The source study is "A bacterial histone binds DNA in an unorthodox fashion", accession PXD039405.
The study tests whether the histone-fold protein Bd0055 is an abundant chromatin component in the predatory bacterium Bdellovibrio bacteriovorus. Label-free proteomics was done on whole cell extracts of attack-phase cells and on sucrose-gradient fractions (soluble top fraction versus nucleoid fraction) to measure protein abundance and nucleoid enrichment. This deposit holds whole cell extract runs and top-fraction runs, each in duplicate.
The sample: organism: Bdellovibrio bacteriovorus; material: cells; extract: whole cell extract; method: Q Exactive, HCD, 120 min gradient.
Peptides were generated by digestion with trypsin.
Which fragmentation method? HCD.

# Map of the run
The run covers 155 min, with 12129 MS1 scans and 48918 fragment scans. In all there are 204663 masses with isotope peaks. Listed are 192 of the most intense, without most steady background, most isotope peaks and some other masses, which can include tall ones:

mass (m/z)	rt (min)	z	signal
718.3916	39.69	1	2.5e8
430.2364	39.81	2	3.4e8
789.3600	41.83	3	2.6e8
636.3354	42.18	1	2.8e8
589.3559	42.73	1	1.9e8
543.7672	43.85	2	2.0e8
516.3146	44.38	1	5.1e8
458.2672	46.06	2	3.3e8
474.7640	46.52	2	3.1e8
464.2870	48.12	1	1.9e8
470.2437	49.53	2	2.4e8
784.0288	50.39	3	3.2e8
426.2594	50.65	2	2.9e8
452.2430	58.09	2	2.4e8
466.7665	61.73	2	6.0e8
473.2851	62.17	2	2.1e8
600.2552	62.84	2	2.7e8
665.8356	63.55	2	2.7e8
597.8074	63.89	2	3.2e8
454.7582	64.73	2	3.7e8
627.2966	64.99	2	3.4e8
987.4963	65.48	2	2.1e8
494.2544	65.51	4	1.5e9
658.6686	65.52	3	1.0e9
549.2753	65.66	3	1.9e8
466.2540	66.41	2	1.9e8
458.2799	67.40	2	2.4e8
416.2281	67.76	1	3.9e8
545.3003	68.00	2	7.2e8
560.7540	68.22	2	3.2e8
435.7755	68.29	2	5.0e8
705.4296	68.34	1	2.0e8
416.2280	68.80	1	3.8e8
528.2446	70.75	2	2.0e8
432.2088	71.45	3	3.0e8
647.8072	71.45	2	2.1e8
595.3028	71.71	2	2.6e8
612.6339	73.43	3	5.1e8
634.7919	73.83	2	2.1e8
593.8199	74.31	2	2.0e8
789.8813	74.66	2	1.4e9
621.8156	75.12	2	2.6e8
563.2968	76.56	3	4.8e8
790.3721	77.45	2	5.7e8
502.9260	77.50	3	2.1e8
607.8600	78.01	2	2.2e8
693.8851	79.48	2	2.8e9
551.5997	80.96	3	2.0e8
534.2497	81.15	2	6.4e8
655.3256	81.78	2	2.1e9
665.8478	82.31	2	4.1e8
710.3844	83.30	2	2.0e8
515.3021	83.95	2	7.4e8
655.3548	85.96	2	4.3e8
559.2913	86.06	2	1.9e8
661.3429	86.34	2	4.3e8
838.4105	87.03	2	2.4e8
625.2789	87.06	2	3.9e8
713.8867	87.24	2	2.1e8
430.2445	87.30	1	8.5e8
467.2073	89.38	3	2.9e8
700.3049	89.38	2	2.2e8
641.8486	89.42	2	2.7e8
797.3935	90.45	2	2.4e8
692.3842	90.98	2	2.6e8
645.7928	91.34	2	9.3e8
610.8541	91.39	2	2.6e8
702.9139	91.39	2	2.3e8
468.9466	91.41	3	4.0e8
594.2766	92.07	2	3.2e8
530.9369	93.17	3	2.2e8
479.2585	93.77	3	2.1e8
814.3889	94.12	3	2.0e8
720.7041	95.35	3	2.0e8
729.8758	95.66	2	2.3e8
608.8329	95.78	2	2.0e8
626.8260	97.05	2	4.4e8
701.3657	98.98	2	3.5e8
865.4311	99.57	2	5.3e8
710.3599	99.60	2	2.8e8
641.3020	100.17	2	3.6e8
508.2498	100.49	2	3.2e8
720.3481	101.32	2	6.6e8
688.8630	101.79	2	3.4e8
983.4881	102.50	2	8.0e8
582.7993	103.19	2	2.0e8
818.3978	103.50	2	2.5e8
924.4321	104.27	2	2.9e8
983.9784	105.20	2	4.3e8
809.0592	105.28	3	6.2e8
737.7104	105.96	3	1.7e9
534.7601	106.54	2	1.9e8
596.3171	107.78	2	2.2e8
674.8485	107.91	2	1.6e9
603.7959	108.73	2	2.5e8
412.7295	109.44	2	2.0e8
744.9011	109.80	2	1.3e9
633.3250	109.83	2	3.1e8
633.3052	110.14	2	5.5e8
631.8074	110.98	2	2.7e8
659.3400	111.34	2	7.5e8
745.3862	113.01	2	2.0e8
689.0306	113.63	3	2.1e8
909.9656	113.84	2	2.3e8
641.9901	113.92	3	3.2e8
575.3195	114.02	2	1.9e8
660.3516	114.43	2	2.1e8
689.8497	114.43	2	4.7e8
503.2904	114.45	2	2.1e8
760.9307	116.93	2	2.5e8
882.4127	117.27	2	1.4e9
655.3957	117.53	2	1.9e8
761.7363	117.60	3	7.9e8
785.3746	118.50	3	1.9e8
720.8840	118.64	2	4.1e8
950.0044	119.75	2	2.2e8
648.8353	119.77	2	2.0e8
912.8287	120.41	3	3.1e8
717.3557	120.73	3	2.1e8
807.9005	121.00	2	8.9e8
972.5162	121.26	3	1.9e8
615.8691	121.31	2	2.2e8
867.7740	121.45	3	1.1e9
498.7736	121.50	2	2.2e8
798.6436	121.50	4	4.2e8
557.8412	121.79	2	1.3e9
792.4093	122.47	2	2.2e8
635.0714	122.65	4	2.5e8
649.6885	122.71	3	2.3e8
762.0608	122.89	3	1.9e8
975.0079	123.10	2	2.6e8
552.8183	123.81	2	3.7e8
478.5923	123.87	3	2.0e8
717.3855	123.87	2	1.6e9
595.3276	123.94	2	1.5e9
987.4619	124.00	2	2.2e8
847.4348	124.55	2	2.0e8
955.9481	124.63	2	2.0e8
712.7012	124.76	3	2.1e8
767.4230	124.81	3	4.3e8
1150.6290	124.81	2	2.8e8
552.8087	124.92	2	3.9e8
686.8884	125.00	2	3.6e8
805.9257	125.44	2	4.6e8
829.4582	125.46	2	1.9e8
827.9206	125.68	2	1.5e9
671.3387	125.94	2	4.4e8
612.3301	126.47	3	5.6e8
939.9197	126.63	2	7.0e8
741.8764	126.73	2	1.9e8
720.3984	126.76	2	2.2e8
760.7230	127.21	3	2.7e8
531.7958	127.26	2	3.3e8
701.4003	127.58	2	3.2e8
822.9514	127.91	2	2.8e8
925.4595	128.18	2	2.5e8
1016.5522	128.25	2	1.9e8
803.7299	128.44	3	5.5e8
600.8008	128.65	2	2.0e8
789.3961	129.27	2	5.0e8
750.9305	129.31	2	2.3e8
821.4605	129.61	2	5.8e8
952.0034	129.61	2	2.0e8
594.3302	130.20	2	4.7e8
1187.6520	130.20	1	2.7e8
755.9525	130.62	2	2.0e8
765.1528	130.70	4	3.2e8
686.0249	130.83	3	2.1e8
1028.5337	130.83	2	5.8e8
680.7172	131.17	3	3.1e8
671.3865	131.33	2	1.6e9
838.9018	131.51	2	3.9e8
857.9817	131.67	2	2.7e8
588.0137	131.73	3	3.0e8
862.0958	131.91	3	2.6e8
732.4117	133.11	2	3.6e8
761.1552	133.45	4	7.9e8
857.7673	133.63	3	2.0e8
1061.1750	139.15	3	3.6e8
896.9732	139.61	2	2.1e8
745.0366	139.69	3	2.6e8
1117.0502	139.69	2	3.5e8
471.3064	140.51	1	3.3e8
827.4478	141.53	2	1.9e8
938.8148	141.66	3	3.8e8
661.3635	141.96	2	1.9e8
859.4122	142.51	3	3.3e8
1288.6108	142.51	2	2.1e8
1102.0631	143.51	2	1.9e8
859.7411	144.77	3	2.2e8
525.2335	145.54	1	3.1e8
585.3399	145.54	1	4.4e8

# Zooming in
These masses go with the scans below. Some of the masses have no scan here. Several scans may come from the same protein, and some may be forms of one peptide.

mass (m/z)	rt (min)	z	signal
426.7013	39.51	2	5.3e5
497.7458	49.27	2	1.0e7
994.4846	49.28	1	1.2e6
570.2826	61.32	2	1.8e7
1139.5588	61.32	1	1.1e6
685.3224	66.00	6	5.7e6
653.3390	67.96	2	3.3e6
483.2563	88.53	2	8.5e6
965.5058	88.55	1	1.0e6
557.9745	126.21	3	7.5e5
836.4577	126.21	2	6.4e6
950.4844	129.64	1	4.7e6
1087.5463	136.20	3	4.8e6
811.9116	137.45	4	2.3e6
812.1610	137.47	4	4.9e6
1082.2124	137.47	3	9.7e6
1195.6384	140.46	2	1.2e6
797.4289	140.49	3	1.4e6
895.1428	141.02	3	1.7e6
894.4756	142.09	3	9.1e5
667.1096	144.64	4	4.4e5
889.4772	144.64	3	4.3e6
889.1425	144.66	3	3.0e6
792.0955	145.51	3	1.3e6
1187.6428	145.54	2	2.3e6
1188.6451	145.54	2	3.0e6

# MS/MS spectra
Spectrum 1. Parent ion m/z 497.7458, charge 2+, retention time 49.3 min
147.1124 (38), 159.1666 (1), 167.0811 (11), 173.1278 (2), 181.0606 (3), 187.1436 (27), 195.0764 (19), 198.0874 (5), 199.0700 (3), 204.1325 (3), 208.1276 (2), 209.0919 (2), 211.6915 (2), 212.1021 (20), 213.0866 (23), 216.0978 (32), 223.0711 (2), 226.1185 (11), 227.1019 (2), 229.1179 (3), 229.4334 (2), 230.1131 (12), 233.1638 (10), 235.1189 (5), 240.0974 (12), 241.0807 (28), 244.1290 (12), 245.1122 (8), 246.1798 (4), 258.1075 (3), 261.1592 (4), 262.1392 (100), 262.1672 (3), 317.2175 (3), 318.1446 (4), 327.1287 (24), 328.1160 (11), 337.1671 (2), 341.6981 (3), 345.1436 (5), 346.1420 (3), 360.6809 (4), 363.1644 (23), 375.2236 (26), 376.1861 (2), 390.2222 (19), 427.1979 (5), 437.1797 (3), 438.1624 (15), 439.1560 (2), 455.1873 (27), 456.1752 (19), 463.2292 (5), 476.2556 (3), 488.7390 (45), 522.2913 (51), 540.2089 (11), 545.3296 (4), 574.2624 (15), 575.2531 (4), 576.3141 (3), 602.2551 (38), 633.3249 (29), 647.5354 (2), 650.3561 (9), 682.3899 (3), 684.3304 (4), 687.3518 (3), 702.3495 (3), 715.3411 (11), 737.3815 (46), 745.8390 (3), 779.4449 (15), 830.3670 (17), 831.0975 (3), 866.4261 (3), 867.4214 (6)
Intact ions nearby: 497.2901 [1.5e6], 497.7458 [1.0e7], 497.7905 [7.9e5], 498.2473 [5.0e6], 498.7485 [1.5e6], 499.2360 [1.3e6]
Proposed sequence: QESQFIDK 99%
From: Putative Mg chelatase (Bd2797, Q6MJI0)
Marked peaks: 147.11: y1 | 198.09: internal SQ-H2O | 216.10: internal SQ | 229.12: internal ID | 230.11: a2 | 233.16: internal FI-CO | 240.10: b2-H2O | 241.08: b2-NH3 | 244.13: y2-H2O | 245.11: y2-NH3 | 258.11: b2 | 261.16: internal FI | 262.14: y2 | 327.13: b3-H2O | 328.12: b3-NH3 | 345.14: b3 | 360.68: y6-NH3++ | 363.16: internal SQF | 375.22: y3 | 376.19: internal FID | 455.19: b4-H2O | 456.18: b4-NH3 | 488.74: p-H2O++ | 522.29: y4 | 602.26: b5-H2O | 633.32: y5-NH3 | 650.36: y5 | 715.34: b6-H2O | 737.38: y6 | 830.37: b7-H2O | 866.43: y7
Further peaks fit a co-eluting peptide: TIPHEVIGK [z=2] - 204.13: y2 | 317.22: y3 | 545.33: y5 | 682.39: y6 | 779.44: y7

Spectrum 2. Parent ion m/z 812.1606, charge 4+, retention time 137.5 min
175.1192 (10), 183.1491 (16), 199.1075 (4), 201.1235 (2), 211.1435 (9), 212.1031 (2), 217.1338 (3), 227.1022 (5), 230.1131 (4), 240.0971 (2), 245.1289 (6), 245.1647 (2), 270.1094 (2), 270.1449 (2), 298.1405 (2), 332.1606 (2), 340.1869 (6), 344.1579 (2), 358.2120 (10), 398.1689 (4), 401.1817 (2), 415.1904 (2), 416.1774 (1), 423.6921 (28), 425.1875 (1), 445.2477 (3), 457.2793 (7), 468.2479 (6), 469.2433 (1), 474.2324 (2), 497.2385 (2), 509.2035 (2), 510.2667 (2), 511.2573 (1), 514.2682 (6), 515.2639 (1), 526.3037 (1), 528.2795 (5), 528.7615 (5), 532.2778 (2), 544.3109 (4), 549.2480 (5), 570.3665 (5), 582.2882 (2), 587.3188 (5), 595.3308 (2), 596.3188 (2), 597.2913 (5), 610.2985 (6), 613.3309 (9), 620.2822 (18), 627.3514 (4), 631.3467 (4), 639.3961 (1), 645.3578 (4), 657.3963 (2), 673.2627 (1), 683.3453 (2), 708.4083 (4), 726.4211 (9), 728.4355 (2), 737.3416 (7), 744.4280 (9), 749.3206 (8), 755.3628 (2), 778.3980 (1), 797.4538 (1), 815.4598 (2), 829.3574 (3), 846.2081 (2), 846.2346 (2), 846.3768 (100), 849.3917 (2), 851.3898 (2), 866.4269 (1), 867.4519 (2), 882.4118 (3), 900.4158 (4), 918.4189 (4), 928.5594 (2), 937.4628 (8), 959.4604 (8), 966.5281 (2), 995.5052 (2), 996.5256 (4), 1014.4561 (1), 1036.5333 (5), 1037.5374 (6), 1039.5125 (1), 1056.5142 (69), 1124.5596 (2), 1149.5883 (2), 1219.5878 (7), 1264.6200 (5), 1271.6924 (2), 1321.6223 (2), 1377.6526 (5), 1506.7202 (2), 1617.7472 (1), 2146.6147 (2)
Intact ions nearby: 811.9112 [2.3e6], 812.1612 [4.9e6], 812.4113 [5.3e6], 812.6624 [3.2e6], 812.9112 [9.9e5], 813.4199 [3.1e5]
Proposed sequence: LSSPFLVLATQNPLEQEGTYPLPEAQMDR isolated at M+1 98%
From: Putative Mg chelatase (Bd2797, Q6MJI0)
Marked peaks: 175.12: y1 | 183.15: internal PL-CO | 199.11: internal PE-CO | 201.12: b2 | 211.14: internal PL | 212.10: internal NP | 217.13: internal PF-CO | 227.10: internal PE | 230.11: internal TQ | 245.13: internal PF | 270.14: b3-H2O | 298.14: internal PEA | 332.16: internal SPF | 340.19: internal PLE | 344.16: internal TQN | 358.21: internal PFL | 415.19: internal ATQN | 416.18: internal QEGT | 423.69: y7++ | 445.25: internal SPFL | 457.28: internal PFLV | 468.25: internal PLEQ | 514.27: b5-H2O | 528.76: y9++ | 532.28: b5 | 549.25: y4 | 570.37: internal PFLVL | 597.29: internal PLEQE | 610.30: y10++ | 620.28: y5 | 627.35: b6-H2O | 645.36: b6 | 726.42: b7-H2O | 744.43: b7 | 749.32: y6 | 829.36: y7-NH3 | 846.38: y7 | 928.56: b9 | 959.46: y8 | 1056.51: y9 | 1219.59: y10 | 1271.69: b12 | 1377.65: y12

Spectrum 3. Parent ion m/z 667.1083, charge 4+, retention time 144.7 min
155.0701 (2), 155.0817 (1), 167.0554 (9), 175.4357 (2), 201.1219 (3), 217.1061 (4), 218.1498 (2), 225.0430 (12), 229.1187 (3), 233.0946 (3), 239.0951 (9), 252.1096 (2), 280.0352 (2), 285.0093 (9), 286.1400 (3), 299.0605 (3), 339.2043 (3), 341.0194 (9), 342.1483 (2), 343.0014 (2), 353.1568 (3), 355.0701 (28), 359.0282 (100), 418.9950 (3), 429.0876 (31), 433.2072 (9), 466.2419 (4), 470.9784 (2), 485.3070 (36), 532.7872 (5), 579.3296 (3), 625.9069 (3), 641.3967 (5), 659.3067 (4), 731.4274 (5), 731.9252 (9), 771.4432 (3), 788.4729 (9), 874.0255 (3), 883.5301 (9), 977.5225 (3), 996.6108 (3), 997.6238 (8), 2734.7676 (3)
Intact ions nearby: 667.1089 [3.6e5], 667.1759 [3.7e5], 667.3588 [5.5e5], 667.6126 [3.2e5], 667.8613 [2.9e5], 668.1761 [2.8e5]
Proposed sequence: EMVEGIMMGLLTGGHILLEGVPGLAK 90%
From: Putative Mg chelatase (Bd2797, Q6MJI0)
Marked peaks: 201.12: y2-NH3 | 218.15: y2 | 233.09: a2 | 342.15: b3-H2O | 485.31: y5 | 641.40: y7 | 659.31: b6 | 731.43: y15++ | 731.93: y15++ isotope | 883.53: y9 | 996.61: y10

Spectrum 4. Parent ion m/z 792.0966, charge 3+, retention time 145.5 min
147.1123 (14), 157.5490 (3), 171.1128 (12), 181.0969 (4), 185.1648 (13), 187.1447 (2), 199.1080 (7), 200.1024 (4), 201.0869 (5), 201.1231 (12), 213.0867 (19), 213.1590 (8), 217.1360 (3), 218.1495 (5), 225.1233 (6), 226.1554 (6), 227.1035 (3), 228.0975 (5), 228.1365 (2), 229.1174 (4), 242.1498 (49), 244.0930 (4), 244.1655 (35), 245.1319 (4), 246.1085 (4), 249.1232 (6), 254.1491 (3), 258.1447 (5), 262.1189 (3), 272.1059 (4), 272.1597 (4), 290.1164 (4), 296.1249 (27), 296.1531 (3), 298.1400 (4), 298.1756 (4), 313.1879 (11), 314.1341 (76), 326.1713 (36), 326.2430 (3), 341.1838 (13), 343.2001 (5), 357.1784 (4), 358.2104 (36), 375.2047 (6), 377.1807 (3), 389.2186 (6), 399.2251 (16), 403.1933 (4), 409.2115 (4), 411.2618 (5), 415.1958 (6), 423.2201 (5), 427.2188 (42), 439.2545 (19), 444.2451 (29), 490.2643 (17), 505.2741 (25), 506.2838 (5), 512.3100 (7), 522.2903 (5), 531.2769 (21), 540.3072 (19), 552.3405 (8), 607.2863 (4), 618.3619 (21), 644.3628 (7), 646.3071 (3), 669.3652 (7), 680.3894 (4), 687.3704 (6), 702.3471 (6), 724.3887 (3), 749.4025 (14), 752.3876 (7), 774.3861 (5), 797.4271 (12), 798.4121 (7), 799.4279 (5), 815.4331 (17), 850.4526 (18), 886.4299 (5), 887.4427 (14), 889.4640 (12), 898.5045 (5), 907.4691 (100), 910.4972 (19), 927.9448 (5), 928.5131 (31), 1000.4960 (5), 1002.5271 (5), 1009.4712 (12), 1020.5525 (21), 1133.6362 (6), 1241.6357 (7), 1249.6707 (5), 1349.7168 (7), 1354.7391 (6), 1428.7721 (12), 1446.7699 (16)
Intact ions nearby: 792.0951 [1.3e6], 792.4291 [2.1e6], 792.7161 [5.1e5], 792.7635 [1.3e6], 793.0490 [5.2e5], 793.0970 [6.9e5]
Proposed sequence: IQFTPDLLPTDLIGTMIFNPK 99%
From: Putative Mg chelatase (Bd2797, Q6MJI0)
Marked peaks: 147.11: y1 | 171.11: internal IG | 181.10: internal TP-H2O | 199.11: internal TP | 201.12: internal DL-CO | 213.09: internal PD | 217.14: internal MI-CO | 225.12: b2-NH3 | 226.16: y2-H2O | 229.12: internal DL | 242.15: b2 | 244.17: y2 | 245.13: internal MI | 249.12: internal FT | 254.15: internal IGT-H2O | 262.12: internal FN | 272.11: internal GTM-H2O | 272.16: internal IGT | 290.12: internal GTM | 296.12: internal TPD-H2O | 314.13: internal TPD | 326.17: internal PDL | 341.18: y3-NH3 | 358.21: y3 | 375.20: y6++ | 377.18: internal QFT | 389.22: b3 | 399.23: internal DLIG | 427.22: internal TPDL | 439.25: internal PDLL | 490.26: b4 | 505.27: y4 | 540.31: internal PTDLI | 618.36: y5 | 702.35: b6 | 749.40: y6 | 797.43: b7-H2O | 798.41: b7-NH3 | 815.43: b7 | 850.45: y7 | 889.46: y8-H2O | 907.47: y8 | 910.50: b8-H2O | 928.51: b8 | 1020.55: y9 | 1133.64: y10 | 1241.64: b11 | 1349.72: y12 | 1354.74: b12 | 1428.77: y13-H2O | 1446.77: y13

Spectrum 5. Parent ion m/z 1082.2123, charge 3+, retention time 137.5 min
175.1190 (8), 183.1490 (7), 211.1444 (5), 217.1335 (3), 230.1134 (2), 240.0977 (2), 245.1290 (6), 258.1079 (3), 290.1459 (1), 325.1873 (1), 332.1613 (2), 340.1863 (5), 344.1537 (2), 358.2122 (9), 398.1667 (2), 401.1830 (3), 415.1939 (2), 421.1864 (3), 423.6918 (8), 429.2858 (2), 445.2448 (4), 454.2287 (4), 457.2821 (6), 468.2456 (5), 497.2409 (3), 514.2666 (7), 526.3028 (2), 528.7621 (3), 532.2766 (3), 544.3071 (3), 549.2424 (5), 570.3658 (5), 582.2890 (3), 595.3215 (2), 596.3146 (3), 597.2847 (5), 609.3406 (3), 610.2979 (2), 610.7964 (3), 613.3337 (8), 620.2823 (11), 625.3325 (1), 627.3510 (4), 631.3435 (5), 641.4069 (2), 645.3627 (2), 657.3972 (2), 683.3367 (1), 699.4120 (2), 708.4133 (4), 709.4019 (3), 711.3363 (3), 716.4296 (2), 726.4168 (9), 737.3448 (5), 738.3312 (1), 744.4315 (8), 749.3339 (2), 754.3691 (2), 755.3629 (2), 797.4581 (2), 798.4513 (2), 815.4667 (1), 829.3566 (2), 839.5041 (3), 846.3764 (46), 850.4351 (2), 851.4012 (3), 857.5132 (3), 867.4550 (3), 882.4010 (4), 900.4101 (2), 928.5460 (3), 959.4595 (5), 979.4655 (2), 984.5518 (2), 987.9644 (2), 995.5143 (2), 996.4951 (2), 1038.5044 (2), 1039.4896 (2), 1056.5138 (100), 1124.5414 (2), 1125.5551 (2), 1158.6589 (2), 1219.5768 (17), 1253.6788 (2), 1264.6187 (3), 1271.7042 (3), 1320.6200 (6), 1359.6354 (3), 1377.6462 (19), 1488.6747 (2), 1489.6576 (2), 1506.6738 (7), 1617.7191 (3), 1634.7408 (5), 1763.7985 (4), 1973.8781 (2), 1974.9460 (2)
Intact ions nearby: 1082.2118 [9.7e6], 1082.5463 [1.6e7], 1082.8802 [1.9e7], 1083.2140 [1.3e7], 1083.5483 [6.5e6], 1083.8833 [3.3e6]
Proposed sequence: LSSPFLVLATQNPLEQEGTYPLPEAQMDR 99%
From: Putative Mg chelatase (Bd2797, Q6MJI0)
Marked peaks: 175.12: y1 | 183.15: internal PL-CO | 211.14: internal PL | 217.13: internal PF-CO | 230.11: internal TQ | 240.10: internal EQ-H2O | 245.13: internal PF | 258.11: internal EQ | 290.15: y2 | 325.19: internal NPL | 332.16: internal SPF | 340.19: internal PLE | 344.15: internal TQN | 358.21: internal PFL | 415.19: internal ATQN | 421.19: y3 | 423.69: y7++ | 445.24: internal SPFL | 454.23: internal NPLE | 457.28: internal PFLV | 468.25: internal PLEQ | 514.27: b5-H2O | 528.76: y9++ | 532.28: b5 | 549.24: y4 | 570.37: internal PFLVL | 597.28: internal PLEQE | 610.30: y10++ | 610.80: y10++ isotope | 620.28: y5 | 627.35: b6-H2O | 641.41: internal PFLVLA | 645.36: b6 | 716.43: a7 | 726.42: b7-H2O | 744.43: b7 | 749.33: y6 | 829.36: y7-NH3 | 839.50: b8-H2O | 846.38: y7 | 857.51: b8 | 882.40: y15++ | 928.55: b9 | 959.46: y8 | 1038.50: y9-H2O | 1039.49: y9-NH3 | 1056.51: y9 | 1219.58: y10 | 1253.68: b12-H2O | 1271.70: b12 | 1320.62: y11 | 1359.64: y12-H2O | 1377.65: y12 | 1488.67: y13-H2O | 1489.66: y13-NH3 | 1506.67: y13 | 1617.72: y14-NH3 | 1634.74: y14 | 1763.80: y15

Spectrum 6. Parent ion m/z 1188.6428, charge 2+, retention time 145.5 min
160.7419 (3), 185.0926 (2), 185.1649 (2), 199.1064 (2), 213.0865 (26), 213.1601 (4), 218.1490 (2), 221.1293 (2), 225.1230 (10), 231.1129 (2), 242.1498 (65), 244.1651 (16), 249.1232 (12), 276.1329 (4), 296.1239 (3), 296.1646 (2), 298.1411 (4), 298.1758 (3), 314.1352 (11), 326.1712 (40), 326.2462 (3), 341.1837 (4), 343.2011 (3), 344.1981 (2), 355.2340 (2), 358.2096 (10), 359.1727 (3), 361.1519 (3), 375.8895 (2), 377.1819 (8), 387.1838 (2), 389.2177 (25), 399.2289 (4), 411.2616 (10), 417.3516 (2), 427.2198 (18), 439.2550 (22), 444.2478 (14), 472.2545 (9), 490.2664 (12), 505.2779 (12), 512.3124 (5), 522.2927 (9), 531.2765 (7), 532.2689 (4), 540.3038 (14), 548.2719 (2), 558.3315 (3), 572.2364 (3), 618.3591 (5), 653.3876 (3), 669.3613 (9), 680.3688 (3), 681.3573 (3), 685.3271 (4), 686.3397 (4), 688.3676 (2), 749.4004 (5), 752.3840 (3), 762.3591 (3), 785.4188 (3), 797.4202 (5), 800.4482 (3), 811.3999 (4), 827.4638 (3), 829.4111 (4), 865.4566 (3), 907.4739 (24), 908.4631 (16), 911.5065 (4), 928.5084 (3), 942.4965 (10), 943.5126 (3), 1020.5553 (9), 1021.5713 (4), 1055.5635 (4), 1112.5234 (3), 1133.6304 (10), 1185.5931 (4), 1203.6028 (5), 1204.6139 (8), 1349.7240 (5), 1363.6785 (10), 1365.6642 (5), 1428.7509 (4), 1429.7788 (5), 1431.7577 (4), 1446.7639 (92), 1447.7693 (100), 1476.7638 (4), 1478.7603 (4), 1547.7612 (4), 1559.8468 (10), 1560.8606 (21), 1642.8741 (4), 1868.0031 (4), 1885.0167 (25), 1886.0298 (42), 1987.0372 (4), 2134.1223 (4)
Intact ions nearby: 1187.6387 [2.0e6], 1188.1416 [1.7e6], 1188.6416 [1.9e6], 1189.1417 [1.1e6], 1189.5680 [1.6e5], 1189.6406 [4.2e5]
Proposed sequence: IQFTPDLLPTDLIGTMIFNPK isolated at M+2 99%
From: Putative Mg chelatase (Bd2797, Q6MJI0)
Marked peaks: 225.12: b2-NH3 | 242.15: b2 | 244.17: y2 | 296.12: internal TPD-H2O | 314.14: internal TPD | 326.17: internal PDL | 341.18: y3-NH3 | 358.21: y3 | 359.17: internal FNP | 377.18: internal QFT | 389.22: b3 | 427.22: internal TPDL | 439.26: internal PDLL | 472.25: b4-H2O | 490.27: b4 | 505.28: y4 | 540.30: internal PTDLI | 618.36: y5 | 685.33: b6-NH3 | 749.40: y6 | 797.42: b7-H2O | 907.47: y8 | 928.51: b8 | 1020.56: y9 | 1133.63: y10 | 1349.72: y12 | 1428.75: y13-H2O | 1446.76: y13 | 1447.77: y13 isotope | 1559.85: y14 | 1560.86: y14 isotope | 1868.00: y17-NH3 | 1885.02: y17 | 1886.03: y17 isotope

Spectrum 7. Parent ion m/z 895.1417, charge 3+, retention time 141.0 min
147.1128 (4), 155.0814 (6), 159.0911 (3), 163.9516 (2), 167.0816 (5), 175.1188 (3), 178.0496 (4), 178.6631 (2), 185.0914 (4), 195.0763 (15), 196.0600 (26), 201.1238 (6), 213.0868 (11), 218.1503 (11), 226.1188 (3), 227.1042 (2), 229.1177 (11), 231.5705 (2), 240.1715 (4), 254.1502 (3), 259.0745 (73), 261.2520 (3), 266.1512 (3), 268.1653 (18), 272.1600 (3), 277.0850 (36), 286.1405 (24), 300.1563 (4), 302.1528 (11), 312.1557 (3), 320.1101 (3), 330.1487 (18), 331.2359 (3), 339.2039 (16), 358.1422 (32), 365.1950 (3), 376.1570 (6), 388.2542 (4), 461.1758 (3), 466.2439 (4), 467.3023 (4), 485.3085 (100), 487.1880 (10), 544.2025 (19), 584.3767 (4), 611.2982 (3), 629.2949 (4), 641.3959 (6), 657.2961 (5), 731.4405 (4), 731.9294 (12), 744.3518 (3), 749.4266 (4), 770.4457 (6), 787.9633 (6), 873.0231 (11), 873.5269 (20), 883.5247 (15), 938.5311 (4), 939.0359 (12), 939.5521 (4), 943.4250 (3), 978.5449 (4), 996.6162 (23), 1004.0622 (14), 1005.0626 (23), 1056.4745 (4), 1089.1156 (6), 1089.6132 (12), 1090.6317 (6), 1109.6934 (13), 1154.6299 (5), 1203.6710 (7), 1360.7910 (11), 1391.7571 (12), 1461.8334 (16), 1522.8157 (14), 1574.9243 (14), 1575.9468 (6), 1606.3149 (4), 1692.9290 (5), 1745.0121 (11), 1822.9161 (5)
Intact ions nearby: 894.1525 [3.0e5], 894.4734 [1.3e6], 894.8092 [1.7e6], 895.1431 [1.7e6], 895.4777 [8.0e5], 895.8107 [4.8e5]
Proposed sequence: EM[+15.9949]VEGIMMGLLTGGHILLEGVPGLAK isolated at M+2 99%
From: Putative Mg chelatase (Bd2797, Q6MJI0)
Marked peaks: 147.11: y1 | 155.08: internal PG | 201.12: y2-NH3 | 213.09: b2-CH4SO | 218.15: y2 | 229.12: internal VE | 254.15: internal GVP | 259.07: b2-H2O | 268.17: internal PGL | 272.16: internal LTG | 277.09: b2 | 286.14: internal VEG | 300.16: internal EGI | 302.15: internal GIM | 312.16: b3-CH4SO | 320.11: internal MMG | 331.24: y3 | 339.20: internal PGLA | 358.14: b3-H2O | 365.20: internal GGHI | 376.16: b3 | 388.25: y4 | 485.31: y5 | 487.19: b4-H2O | 544.20: b5-H2O | 584.38: y6 | 641.40: y7 | 657.30: b6-H2O | 770.45: y8 | 787.96: y16++ | 873.02: y18++ | 873.53: y18++ isotope | 883.52: y9 | 938.53: y19++ | 939.04: y19++ isotope | 996.62: y10 | 1004.06: y20++ | 1089.12: y22++ | 1089.61: y22++ isotope | 1109.69: y11 | 1360.79: y14 | 1461.83: y15 | 1574.92: y16 | 1745.01: y18

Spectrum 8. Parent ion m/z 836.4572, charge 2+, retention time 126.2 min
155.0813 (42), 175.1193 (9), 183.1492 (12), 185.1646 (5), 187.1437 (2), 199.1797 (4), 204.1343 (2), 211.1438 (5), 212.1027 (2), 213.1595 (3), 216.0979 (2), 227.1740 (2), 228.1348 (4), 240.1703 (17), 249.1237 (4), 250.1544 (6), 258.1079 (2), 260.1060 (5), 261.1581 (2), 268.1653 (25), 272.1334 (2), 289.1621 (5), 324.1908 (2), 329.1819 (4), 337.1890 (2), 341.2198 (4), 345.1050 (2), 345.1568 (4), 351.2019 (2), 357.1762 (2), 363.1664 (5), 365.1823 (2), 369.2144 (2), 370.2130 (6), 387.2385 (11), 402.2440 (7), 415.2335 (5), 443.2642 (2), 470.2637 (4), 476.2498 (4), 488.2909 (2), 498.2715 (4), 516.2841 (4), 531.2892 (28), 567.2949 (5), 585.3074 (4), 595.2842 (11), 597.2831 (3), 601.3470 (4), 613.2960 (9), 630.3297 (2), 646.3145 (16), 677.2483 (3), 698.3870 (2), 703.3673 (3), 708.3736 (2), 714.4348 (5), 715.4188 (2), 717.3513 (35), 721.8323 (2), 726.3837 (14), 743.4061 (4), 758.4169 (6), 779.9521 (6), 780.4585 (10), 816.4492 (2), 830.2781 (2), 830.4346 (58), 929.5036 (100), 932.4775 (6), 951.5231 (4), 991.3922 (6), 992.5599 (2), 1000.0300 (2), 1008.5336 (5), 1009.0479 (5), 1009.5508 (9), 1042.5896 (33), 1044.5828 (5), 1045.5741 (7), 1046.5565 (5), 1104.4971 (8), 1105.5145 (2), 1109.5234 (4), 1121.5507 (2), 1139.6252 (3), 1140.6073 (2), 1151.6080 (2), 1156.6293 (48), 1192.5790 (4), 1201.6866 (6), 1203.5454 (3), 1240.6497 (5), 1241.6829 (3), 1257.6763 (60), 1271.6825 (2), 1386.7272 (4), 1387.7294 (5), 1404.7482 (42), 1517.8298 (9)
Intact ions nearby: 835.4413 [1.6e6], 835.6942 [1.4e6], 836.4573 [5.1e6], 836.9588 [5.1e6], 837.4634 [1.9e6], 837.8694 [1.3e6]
Proposed sequence: GPIFTNIVLADEINR 99%
From: Putative Mg chelatase (Bd2797, Q6MJI0)
Marked peaks: 155.08: b2 | 175.12: y1 | 183.15: internal PI-CO | 185.16: internal IV-CO | 211.14: internal PI | 213.16: internal IV | 216.10: internal TN | 228.13: internal NI | 240.17: a3 | 249.12: internal FT | 250.15: b3-H2O | 261.16: internal IF | 268.17: b3 | 272.13: y2-NH3 | 289.16: y2 | 329.18: internal TNI | 345.16: internal FTN-H2O | 357.18: internal EIN | 363.17: internal FTN | 387.24: a4 | 402.24: y3 | 415.23: b4 | 476.25: internal IFTN | 498.27: b5-H2O | 516.28: b5 | 531.29: y4 | 613.30: b6-NH3 | 630.33: b6 | 646.31: y5 | 717.35: y6 | 726.38: b7-NH3 | 743.41: b7 | 830.43: y7 | 929.50: y8 | 1042.59: y9 | 1156.63: y10 | 1240.65: y11-NH3 | 1257.68: y11 | 1386.73: y12-H2O | 1387.73: y12-NH3 | 1404.75: y12 | 1517.83: y13

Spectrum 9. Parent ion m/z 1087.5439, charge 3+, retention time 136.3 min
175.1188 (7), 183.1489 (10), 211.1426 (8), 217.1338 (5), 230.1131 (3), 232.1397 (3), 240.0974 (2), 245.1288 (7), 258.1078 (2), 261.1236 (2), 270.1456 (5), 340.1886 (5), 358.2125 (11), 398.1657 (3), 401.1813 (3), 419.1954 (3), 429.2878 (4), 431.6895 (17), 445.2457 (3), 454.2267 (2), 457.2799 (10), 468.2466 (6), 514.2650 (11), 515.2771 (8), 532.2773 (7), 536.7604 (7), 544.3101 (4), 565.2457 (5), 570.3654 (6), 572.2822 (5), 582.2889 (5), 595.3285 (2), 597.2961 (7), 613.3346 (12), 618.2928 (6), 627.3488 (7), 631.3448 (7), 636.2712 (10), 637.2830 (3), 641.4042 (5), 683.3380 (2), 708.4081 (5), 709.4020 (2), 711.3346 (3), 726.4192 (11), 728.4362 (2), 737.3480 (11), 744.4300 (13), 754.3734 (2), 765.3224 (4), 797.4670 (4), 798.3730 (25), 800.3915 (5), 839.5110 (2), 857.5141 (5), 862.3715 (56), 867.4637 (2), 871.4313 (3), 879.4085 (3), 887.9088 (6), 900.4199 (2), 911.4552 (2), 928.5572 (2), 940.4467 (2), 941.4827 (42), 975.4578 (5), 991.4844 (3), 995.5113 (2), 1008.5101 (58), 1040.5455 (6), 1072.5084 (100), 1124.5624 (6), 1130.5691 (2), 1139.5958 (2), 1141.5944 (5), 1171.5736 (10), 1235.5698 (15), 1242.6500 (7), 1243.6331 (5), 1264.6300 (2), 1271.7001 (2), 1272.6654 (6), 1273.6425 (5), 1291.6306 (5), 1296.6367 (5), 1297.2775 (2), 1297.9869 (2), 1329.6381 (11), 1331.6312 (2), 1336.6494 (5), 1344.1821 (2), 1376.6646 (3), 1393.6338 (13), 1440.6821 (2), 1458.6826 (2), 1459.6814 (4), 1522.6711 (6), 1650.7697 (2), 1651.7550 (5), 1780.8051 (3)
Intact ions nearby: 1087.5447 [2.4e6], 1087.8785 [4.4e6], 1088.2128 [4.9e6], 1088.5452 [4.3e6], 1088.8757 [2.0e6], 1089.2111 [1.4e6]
Compared with scan 5, this peptide measures about 15.99 Da heavier. Recurring here: that scan's b5, b7, b8, b9, b12 and y1. Moved by the same mass, divided by the ion's charge: that scan's y4 to 565.25, y5 to 636.27, y6 to 765.32, y7 to 862.37, y7++ to 431.69.
Proposed sequence: LSSPFLVLATQNPLEQEGTYPLPEAQM[+15.9949]DR 98%
From: Putative Mg chelatase (Bd2797, Q6MJI0)
Marked peaks: 175.12: y1 | 183.15: internal PL-CO | 211.14: internal PL | 217.13: internal PF-CO | 230.11: internal TQ | 240.10: internal EQ-H2O | 245.13: internal PF | 258.11: internal EQ | 261.12: internal YP | 270.15: b3-H2O | 340.19: internal PLE | 358.21: internal PFL | 419.20: internal SSPF | 431.69: y7++ | 445.25: internal SPFL | 454.23: internal NPLE | 457.28: internal PFLV | 468.25: internal PLEQ | 514.27: b5-H2O | 532.28: b5 | 536.76: y9++ | 565.25: y4 | 570.37: internal PFLVL | 572.28: y5-CH4SO | 618.29: y10++ | 627.35: b6-H2O | 636.27: y5 | 641.40: internal PFLVLA | 726.42: b7-H2O | 744.43: b7 | 765.32: y6 | 798.37: y7-CH4SO | 839.51: b8-H2O | 857.51: b8 | 862.37: y7 | 911.46: y8-CH4SO | 928.56: b9 | 975.46: y8 | 1008.51: y9-CH4SO | 1072.51: y9 | 1171.57: y10-CH4SO | 1235.57: y10 | 1271.70: b12 | 1329.64: y12-CH4SO | 1393.63: y12 | 1458.68: y13-CH4SO | 1459.68: y13-CH4SO isotope | 1522.67: y13 | 1650.77: y14

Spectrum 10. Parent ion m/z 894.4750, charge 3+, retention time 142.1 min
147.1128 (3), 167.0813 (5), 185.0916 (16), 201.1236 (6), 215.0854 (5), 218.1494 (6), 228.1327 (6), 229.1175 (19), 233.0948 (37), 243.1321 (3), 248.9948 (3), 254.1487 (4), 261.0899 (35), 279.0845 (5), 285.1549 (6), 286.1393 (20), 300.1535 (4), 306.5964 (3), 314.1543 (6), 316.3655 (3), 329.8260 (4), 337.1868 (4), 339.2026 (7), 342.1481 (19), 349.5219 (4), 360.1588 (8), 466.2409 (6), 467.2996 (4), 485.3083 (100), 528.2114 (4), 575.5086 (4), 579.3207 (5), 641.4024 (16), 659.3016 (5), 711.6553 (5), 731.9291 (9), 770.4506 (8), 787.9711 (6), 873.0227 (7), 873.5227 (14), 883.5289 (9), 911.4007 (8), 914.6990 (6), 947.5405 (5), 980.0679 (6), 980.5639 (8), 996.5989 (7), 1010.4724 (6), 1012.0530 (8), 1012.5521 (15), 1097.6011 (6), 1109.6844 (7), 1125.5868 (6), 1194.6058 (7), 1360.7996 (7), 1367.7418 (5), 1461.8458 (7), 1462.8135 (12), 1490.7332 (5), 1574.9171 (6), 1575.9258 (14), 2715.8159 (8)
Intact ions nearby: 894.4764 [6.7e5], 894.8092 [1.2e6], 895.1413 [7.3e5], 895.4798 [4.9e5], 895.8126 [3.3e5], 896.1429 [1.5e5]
Compared with scan 3, this peptide measures about 16.00 Da heavier. Recurring here: scan 3's b6, y2, y5, y7, y9 and y10.
Proposed sequence: EMVEGIMM[+15.9949]GLLTGGHILLEGVPGLAK 55%; EMVEGIM[+15.9949]MGLLTGGHILLEGVPGLAK 40%
Positional isomers that this scan does not fully resolve.
From: Putative Mg chelatase (Bd2797, Q6MJI0)
Marked peaks (first sequence): 147.11: y1 | 201.12: y2-NH3 | 218.15: y2 | 229.12: internal VE | 233.09: a2 | 243.13: internal LE | 254.15: internal GVP | 261.09: b2 | 279.08: internal MM[+15.9949] | 286.14: internal VEG | 300.15: internal EGI | 339.20: internal PGLA | 342.15: b3-H2O | 360.16: b3 | 485.31: y5 | 528.21: b5-H2O | 641.40: y7 | 659.30: b6 | 770.45: y8 | 787.97: y16++ | 873.02: y18++ | 873.52: y18++ isotope | 883.53: y9 | 996.60: y10 | 1012.05: y20++ | 1012.55: y20++ isotope | 1109.68: y11 | 1360.80: y14 | 1461.85: y15 | 1574.92: y16

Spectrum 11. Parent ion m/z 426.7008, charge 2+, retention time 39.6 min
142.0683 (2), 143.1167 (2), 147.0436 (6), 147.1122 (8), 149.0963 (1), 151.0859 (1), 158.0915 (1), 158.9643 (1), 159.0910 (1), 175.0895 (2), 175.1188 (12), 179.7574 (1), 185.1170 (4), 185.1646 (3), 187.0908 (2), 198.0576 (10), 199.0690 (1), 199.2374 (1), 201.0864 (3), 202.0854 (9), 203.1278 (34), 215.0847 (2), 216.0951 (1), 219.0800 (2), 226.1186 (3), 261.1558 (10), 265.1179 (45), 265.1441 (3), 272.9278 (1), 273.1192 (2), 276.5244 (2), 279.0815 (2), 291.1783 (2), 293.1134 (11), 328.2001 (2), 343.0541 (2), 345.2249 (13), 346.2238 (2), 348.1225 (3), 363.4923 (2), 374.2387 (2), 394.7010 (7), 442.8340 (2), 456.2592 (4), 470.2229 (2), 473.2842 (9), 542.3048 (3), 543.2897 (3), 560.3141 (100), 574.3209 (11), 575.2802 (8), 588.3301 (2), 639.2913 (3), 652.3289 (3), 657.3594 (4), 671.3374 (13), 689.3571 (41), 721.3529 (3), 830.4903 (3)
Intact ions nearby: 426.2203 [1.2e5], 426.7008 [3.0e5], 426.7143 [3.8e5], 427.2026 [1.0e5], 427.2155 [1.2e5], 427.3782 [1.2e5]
Proposed sequence: MM[+15.9949]AEINK 75%; M[+15.9949]MAEINK 15%
Positional isomers that this scan does not fully resolve.
From: Putative Mg chelatase (Bd2797, Q6MJI0)
Marked peaks (first sequence): 147.11: y1 | 215.08: b2-CH4SO | 261.16: y2 | 279.08: b2 | 374.24: y3 | 394.70: p-CH4SO++ | 574.32: y5 | 657.36: y6-CH4SO | 721.35: y6
Further peaks fit a co-eluting peptide: YESQGLR [z=2] - 175.12: y1 | 293.11: b2 | 345.22: y3 | 473.28: y4 | 560.31: y5 | 689.36: y6

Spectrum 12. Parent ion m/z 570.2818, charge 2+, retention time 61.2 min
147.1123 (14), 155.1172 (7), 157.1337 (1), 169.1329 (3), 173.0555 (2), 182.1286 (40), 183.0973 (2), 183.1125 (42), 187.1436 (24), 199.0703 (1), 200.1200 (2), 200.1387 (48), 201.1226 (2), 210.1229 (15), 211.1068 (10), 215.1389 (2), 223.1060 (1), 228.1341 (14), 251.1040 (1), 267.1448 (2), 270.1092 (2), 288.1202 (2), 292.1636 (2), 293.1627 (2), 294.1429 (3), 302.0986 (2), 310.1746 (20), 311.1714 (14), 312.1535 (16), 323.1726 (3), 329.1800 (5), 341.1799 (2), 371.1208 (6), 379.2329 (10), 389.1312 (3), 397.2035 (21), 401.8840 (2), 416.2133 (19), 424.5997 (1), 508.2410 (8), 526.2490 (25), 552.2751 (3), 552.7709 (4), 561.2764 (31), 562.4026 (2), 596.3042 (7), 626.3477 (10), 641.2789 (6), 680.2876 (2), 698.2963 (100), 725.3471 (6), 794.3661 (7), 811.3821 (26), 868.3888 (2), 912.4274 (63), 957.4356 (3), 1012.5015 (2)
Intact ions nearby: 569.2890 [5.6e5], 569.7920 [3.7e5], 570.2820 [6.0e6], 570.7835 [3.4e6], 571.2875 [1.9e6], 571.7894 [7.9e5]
Proposed sequence: QVTIGDESYK 99%
From: Putative Mg chelatase (Bd2797, Q6MJI0)
Marked peaks: 147.11: y1 | 173.06: internal GD | 183.11: internal VT-H2O | 187.14: internal TI-CO | 200.14: a2 | 201.12: internal VT | 210.12: b2-H2O | 211.11: b2-NH3 | 215.14: internal TI | 223.11: internal SY-CO | 228.13: b2 | 251.10: internal SY | 292.16: y2-H2O | 302.10: internal GDE | 310.17: y2 | 311.17: b3-H2O | 312.15: b3-NH3 | 329.18: b3 | 389.13: internal GDES | 397.20: y3 | 508.24: y4-H2O | 526.25: y4 | 561.28: p-H2O++ | 596.30: b6-H2O | 641.28: y5 | 680.29: y6-H2O | 698.30: y6 | 725.35: b7-H2O | 811.38: y7 | 912.43: y8

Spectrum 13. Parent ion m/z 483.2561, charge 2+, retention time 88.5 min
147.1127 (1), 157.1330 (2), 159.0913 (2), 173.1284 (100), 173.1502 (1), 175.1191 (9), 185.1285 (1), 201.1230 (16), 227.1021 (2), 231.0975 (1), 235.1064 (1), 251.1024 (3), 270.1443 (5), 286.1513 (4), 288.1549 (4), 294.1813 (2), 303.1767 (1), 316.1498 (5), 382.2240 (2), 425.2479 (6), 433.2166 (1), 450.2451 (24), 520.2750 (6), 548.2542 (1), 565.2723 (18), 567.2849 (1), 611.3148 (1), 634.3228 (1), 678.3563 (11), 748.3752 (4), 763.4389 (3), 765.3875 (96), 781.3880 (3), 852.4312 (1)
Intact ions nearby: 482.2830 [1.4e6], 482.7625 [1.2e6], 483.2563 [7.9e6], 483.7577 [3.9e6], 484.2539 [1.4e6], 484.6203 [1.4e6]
Proposed sequence: SISLDFQR 99%
From: Putative Mg chelatase (Bd2797, Q6MJI0)
Marked peaks: 173.13: a2 | 175.12: y1 | 201.12: b2 | 270.14: b3-H2O | 286.15: y2-NH3 | 288.15: b3 | 303.18: y2 | 316.15: internal SLD | 433.22: y3-NH3 | 450.25: y3 | 565.27: y4 | 678.36: y5 | 765.39: y6

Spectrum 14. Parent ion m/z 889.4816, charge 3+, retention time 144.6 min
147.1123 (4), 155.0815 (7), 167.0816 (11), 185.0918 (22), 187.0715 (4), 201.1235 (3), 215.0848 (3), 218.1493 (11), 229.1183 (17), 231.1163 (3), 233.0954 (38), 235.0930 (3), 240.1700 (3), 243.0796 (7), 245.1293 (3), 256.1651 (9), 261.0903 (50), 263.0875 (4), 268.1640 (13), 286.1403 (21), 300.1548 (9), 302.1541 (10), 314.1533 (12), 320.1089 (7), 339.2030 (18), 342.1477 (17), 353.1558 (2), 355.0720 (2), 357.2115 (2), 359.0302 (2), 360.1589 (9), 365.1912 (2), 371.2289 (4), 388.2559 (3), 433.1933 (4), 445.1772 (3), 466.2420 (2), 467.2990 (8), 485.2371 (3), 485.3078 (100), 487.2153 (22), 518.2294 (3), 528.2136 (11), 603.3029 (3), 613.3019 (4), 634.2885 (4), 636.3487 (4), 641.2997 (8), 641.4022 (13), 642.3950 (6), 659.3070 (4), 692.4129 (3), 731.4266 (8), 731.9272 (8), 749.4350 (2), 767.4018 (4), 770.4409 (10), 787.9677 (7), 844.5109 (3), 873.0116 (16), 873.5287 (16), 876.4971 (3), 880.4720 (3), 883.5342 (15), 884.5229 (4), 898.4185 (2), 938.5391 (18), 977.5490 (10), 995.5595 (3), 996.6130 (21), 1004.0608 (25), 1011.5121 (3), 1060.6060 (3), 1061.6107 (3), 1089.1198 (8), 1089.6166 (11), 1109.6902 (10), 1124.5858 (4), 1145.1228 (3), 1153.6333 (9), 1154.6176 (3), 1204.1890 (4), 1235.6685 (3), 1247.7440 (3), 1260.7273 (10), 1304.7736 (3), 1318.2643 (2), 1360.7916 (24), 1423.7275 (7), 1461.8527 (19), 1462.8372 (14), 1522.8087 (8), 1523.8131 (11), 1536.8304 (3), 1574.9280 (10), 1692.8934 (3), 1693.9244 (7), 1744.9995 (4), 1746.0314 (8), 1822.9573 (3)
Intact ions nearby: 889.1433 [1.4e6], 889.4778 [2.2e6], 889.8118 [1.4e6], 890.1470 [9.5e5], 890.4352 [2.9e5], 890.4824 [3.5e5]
Proposed sequence: EMVEGIMMGLLTGGHILLEGVPGLAK isolated at M+1 90%
From: Putative Mg chelatase (Bd2797, Q6MJI0)
Marked peaks: 147.11: y1 | 155.08: internal PG | 187.07: internal EG | 201.12: y2-NH3 | 218.15: y2 | 229.12: internal VE | 231.12: internal MV | 233.10: a2 | 235.09: internal MM-CO | 243.08: b2-H2O | 261.09: b2 | 263.09: internal MM | 268.16: internal PGL | 286.14: internal VEG | 300.15: internal EGI | 302.15: internal GIM | 320.11: internal MMG | 339.20: internal PGLA | 342.15: b3-H2O | 353.16: internal TGGH | 360.16: b3 | 365.19: internal GGHI | 371.23: y4-NH3 | 388.26: y4 | 433.19: internal GIMM | 485.31: y5 | 528.21: b5-H2O | 641.30: b6-H2O | 641.40: y7 | 659.31: b6 | 731.43: y15++ | 731.93: y15++ isotope | 770.44: y8 | 787.97: y16++ | 844.51: y17++ | 873.01: y18++ | 883.53: y9 | 938.54: y19++ | 995.56: y20-NH3++ | 996.61: y10 | 1004.06: y20++ | 1060.61: y21++ | 1089.12: y22++ | 1089.62: y22++ isotope | 1109.69: y11 | 1145.12: y23-NH3++ | 1153.63: y23++ | 1360.79: y14 | 1461.85: y15 | 1574.93: y16

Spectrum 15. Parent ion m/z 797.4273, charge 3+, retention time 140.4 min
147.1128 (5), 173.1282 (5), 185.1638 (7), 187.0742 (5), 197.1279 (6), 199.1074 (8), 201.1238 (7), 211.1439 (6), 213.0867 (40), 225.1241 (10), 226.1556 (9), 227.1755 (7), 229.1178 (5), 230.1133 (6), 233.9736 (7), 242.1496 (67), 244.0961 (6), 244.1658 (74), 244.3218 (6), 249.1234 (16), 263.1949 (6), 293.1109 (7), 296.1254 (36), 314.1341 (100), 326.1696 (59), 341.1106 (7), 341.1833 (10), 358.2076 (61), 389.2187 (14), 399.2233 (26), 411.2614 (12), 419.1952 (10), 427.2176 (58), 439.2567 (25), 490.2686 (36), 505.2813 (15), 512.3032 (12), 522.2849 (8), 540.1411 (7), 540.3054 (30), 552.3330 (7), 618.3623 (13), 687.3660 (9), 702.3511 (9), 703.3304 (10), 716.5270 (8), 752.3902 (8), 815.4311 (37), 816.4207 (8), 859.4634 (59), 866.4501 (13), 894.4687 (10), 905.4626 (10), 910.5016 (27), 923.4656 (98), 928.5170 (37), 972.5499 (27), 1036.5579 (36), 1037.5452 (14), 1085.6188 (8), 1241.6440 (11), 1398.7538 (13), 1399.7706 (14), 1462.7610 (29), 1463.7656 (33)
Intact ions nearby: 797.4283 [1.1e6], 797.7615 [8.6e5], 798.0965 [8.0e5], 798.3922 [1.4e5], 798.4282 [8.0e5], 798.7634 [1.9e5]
Against scan 4, the neutral mass is about 15.99 Da heavier. Recurring here: scan 4's b7, b8, b11, y1, y2, y3, y4 and y5. Moved by the same mass: scan 4's y7 to 866.45, y8 to 923.47, y9 to 1036.56, y13 to 1462.76.
Proposed sequence: IQFTPDLLPTDLIGTM[+15.9949]IFNPK 99%
From: Putative Mg chelatase (Bd2797, Q6MJI0)
Marked peaks: 147.11: y1 | 199.11: internal TP | 201.12: internal DL-CO | 211.14: internal LP | 213.09: internal PD | 225.12: b2-NH3 | 226.16: y2-H2O | 227.18: internal LL | 229.12: internal DL | 242.15: b2 | 244.17: y2 | 249.12: internal FT | 296.13: internal TPD-H2O | 314.13: internal TPD | 326.17: internal PDL | 341.18: y3-NH3 | 358.21: y3 | 389.22: b3 | 399.22: internal DLIG | 419.20: internal IGTM[+15.9949] | 427.22: internal TPDL | 439.26: internal PDLL | 490.27: b4 | 505.28: y4 | 540.31: internal PTDLI | 618.36: y5 | 702.35: b6 | 815.43: b7 | 859.46: y8-CH4SO | 866.45: y7 | 905.46: y8-H2O | 910.50: b8-H2O | 923.47: y8 | 928.52: b8 | 972.55: y9-CH4SO | 1036.56: y9 | 1241.64: b11 | 1462.76: y13 | 1463.77: y13 isotope

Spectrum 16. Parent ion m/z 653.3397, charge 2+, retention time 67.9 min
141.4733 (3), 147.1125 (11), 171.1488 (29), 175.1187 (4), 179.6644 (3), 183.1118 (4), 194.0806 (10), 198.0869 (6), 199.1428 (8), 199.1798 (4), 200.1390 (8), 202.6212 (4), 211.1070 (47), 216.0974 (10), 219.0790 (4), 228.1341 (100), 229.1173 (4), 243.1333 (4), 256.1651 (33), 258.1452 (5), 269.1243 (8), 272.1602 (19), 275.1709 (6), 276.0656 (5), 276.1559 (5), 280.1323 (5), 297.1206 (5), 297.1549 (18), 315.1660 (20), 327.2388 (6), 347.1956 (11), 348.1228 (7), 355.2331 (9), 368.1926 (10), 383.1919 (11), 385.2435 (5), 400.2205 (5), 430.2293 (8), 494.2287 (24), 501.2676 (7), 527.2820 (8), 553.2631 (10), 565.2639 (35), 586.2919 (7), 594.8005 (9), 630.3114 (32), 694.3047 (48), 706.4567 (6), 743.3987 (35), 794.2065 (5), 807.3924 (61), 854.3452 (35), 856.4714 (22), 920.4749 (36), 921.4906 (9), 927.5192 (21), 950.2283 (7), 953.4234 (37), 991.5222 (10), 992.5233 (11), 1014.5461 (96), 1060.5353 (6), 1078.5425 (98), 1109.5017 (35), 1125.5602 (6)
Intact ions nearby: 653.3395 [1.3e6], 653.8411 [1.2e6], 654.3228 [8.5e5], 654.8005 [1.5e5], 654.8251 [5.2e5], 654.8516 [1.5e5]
Proposed sequence: VQSALLEAM[+15.9949]AEK 99%
From: Putative Mg chelatase (Bd2797, Q6MJI0)
Marked peaks: 147.11: y1 | 198.09: internal QS-H2O | 200.14: a2 | 211.11: b2-NH3 | 216.10: internal QS | 219.08: internal AM[+15.9949] | 228.13: b2 | 243.13: internal LE | 258.15: y2-H2O | 272.16: internal SAL | 276.16: y2 | 297.15: b3-H2O | 315.17: b3 | 347.20: y3 | 348.12: internal EAM[+15.9949] | 368.19: b4-H2O | 385.24: internal SALL | 400.22: internal QSAL | 430.23: y4-CH4SO | 494.23: y4 | 501.27: y5-CH4SO | 565.26: y5 | 594.80: y11-H2O++ | 630.31: y6-CH4SO | 694.30: y6 | 807.39: y7 | 856.47: y8-CH4SO | 920.47: y8 | 927.52: y9-CH4SO | 991.52: y9 | 992.52: y9 isotope | 1014.55: y10-CH4SO | 1060.54: y10-H2O | 1078.54: y10
Further peaks fit a co-eluting peptide: VVGVVGEDYDQK [z=2] - 199.14: b2 | 256.17: b3 | 275.17: y2 | 355.23: b4 | 553.26: y4 | 953.42: y8

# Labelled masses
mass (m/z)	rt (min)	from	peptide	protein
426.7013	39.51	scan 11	MM[+15.9949]AEINK (site uncertain)	Putative Mg chelatase (Q6MJI0)
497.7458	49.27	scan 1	QESQFIDK	Putative Mg chelatase (Q6MJI0)
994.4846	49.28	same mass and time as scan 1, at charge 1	QESQFIDK	Putative Mg chelatase (Q6MJI0)
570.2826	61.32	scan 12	QVTIGDESYK	Putative Mg chelatase (Q6MJI0)
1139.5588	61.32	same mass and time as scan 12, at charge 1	QVTIGDESYK	Putative Mg chelatase (Q6MJI0)
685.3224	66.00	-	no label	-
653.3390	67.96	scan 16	VQSALLEAM[+15.9949]AEK	Putative Mg chelatase (Q6MJI0)
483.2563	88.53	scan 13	SISLDFQR	Putative Mg chelatase (Q6MJI0)
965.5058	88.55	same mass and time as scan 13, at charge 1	SISLDFQR	Putative Mg chelatase (Q6MJI0)
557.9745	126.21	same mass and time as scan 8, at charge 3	GPIFTNIVLADEINR	Putative Mg chelatase (Q6MJI0)
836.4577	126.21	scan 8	GPIFTNIVLADEINR	Putative Mg chelatase (Q6MJI0)
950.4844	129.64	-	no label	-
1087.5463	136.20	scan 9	LSSPFLVLATQNPLEQEGTYPLPEAQM[+15.9949]DR	Putative Mg chelatase (Q6MJI0)
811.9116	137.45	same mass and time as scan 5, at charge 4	LSSPFLVLATQNPLEQEGTYPLPEAQMDR	Putative Mg chelatase (Q6MJI0)
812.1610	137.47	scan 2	LSSPFLVLATQNPLEQEGTYPLPEAQMDR isolated at M+1	Putative Mg chelatase (Q6MJI0)
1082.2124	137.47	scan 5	LSSPFLVLATQNPLEQEGTYPLPEAQMDR	Putative Mg chelatase (Q6MJI0)
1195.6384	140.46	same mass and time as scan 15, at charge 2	IQFTPDLLPTDLIGTM[+15.9949]IFNPK	Putative Mg chelatase (Q6MJI0)
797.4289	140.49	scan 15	IQFTPDLLPTDLIGTM[+15.9949]IFNPK	Putative Mg chelatase (Q6MJI0)
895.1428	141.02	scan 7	EM[+15.9949]VEGIMMGLLTGGHILLEGVPGLAK isolated at M+2	Putative Mg chelatase (Q6MJI0)
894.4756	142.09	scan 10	EMVEGIMM[+15.9949]GLLTGGHILLEGVPGLAK (site uncertain)	Putative Mg chelatase (Q6MJI0)
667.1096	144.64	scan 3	EMVEGIMMGLLTGGHILLEGVPGLAK	Putative Mg chelatase (Q6MJI0)
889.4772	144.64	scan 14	EMVEGIMMGLLTGGHILLEGVPGLAK isolated at M+1	Putative Mg chelatase (Q6MJI0)
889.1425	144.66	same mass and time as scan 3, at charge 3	EMVEGIMMGLLTGGHILLEGVPGLAK	Putative Mg chelatase (Q6MJI0)
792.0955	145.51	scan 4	IQFTPDLLPTDLIGTMIFNPK	Putative Mg chelatase (Q6MJI0)
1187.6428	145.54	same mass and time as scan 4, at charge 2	IQFTPDLLPTDLIGTMIFNPK	Putative Mg chelatase (Q6MJI0)
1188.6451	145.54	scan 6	IQFTPDLLPTDLIGTMIFNPK isolated at M+2	Putative Mg chelatase (Q6MJI0)

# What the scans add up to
- Scans 1, 2, 3, 4, 5, 6, 7, 8, 9, 10, 11, 12, 13, 14, 15 and 16: 9 peptides of Putative Mg chelatase (Bd2797, Q6MJI0). These scans cover residues 35-49, 56-81, 91-119, 128-142 and 147-197 of its 350 residues.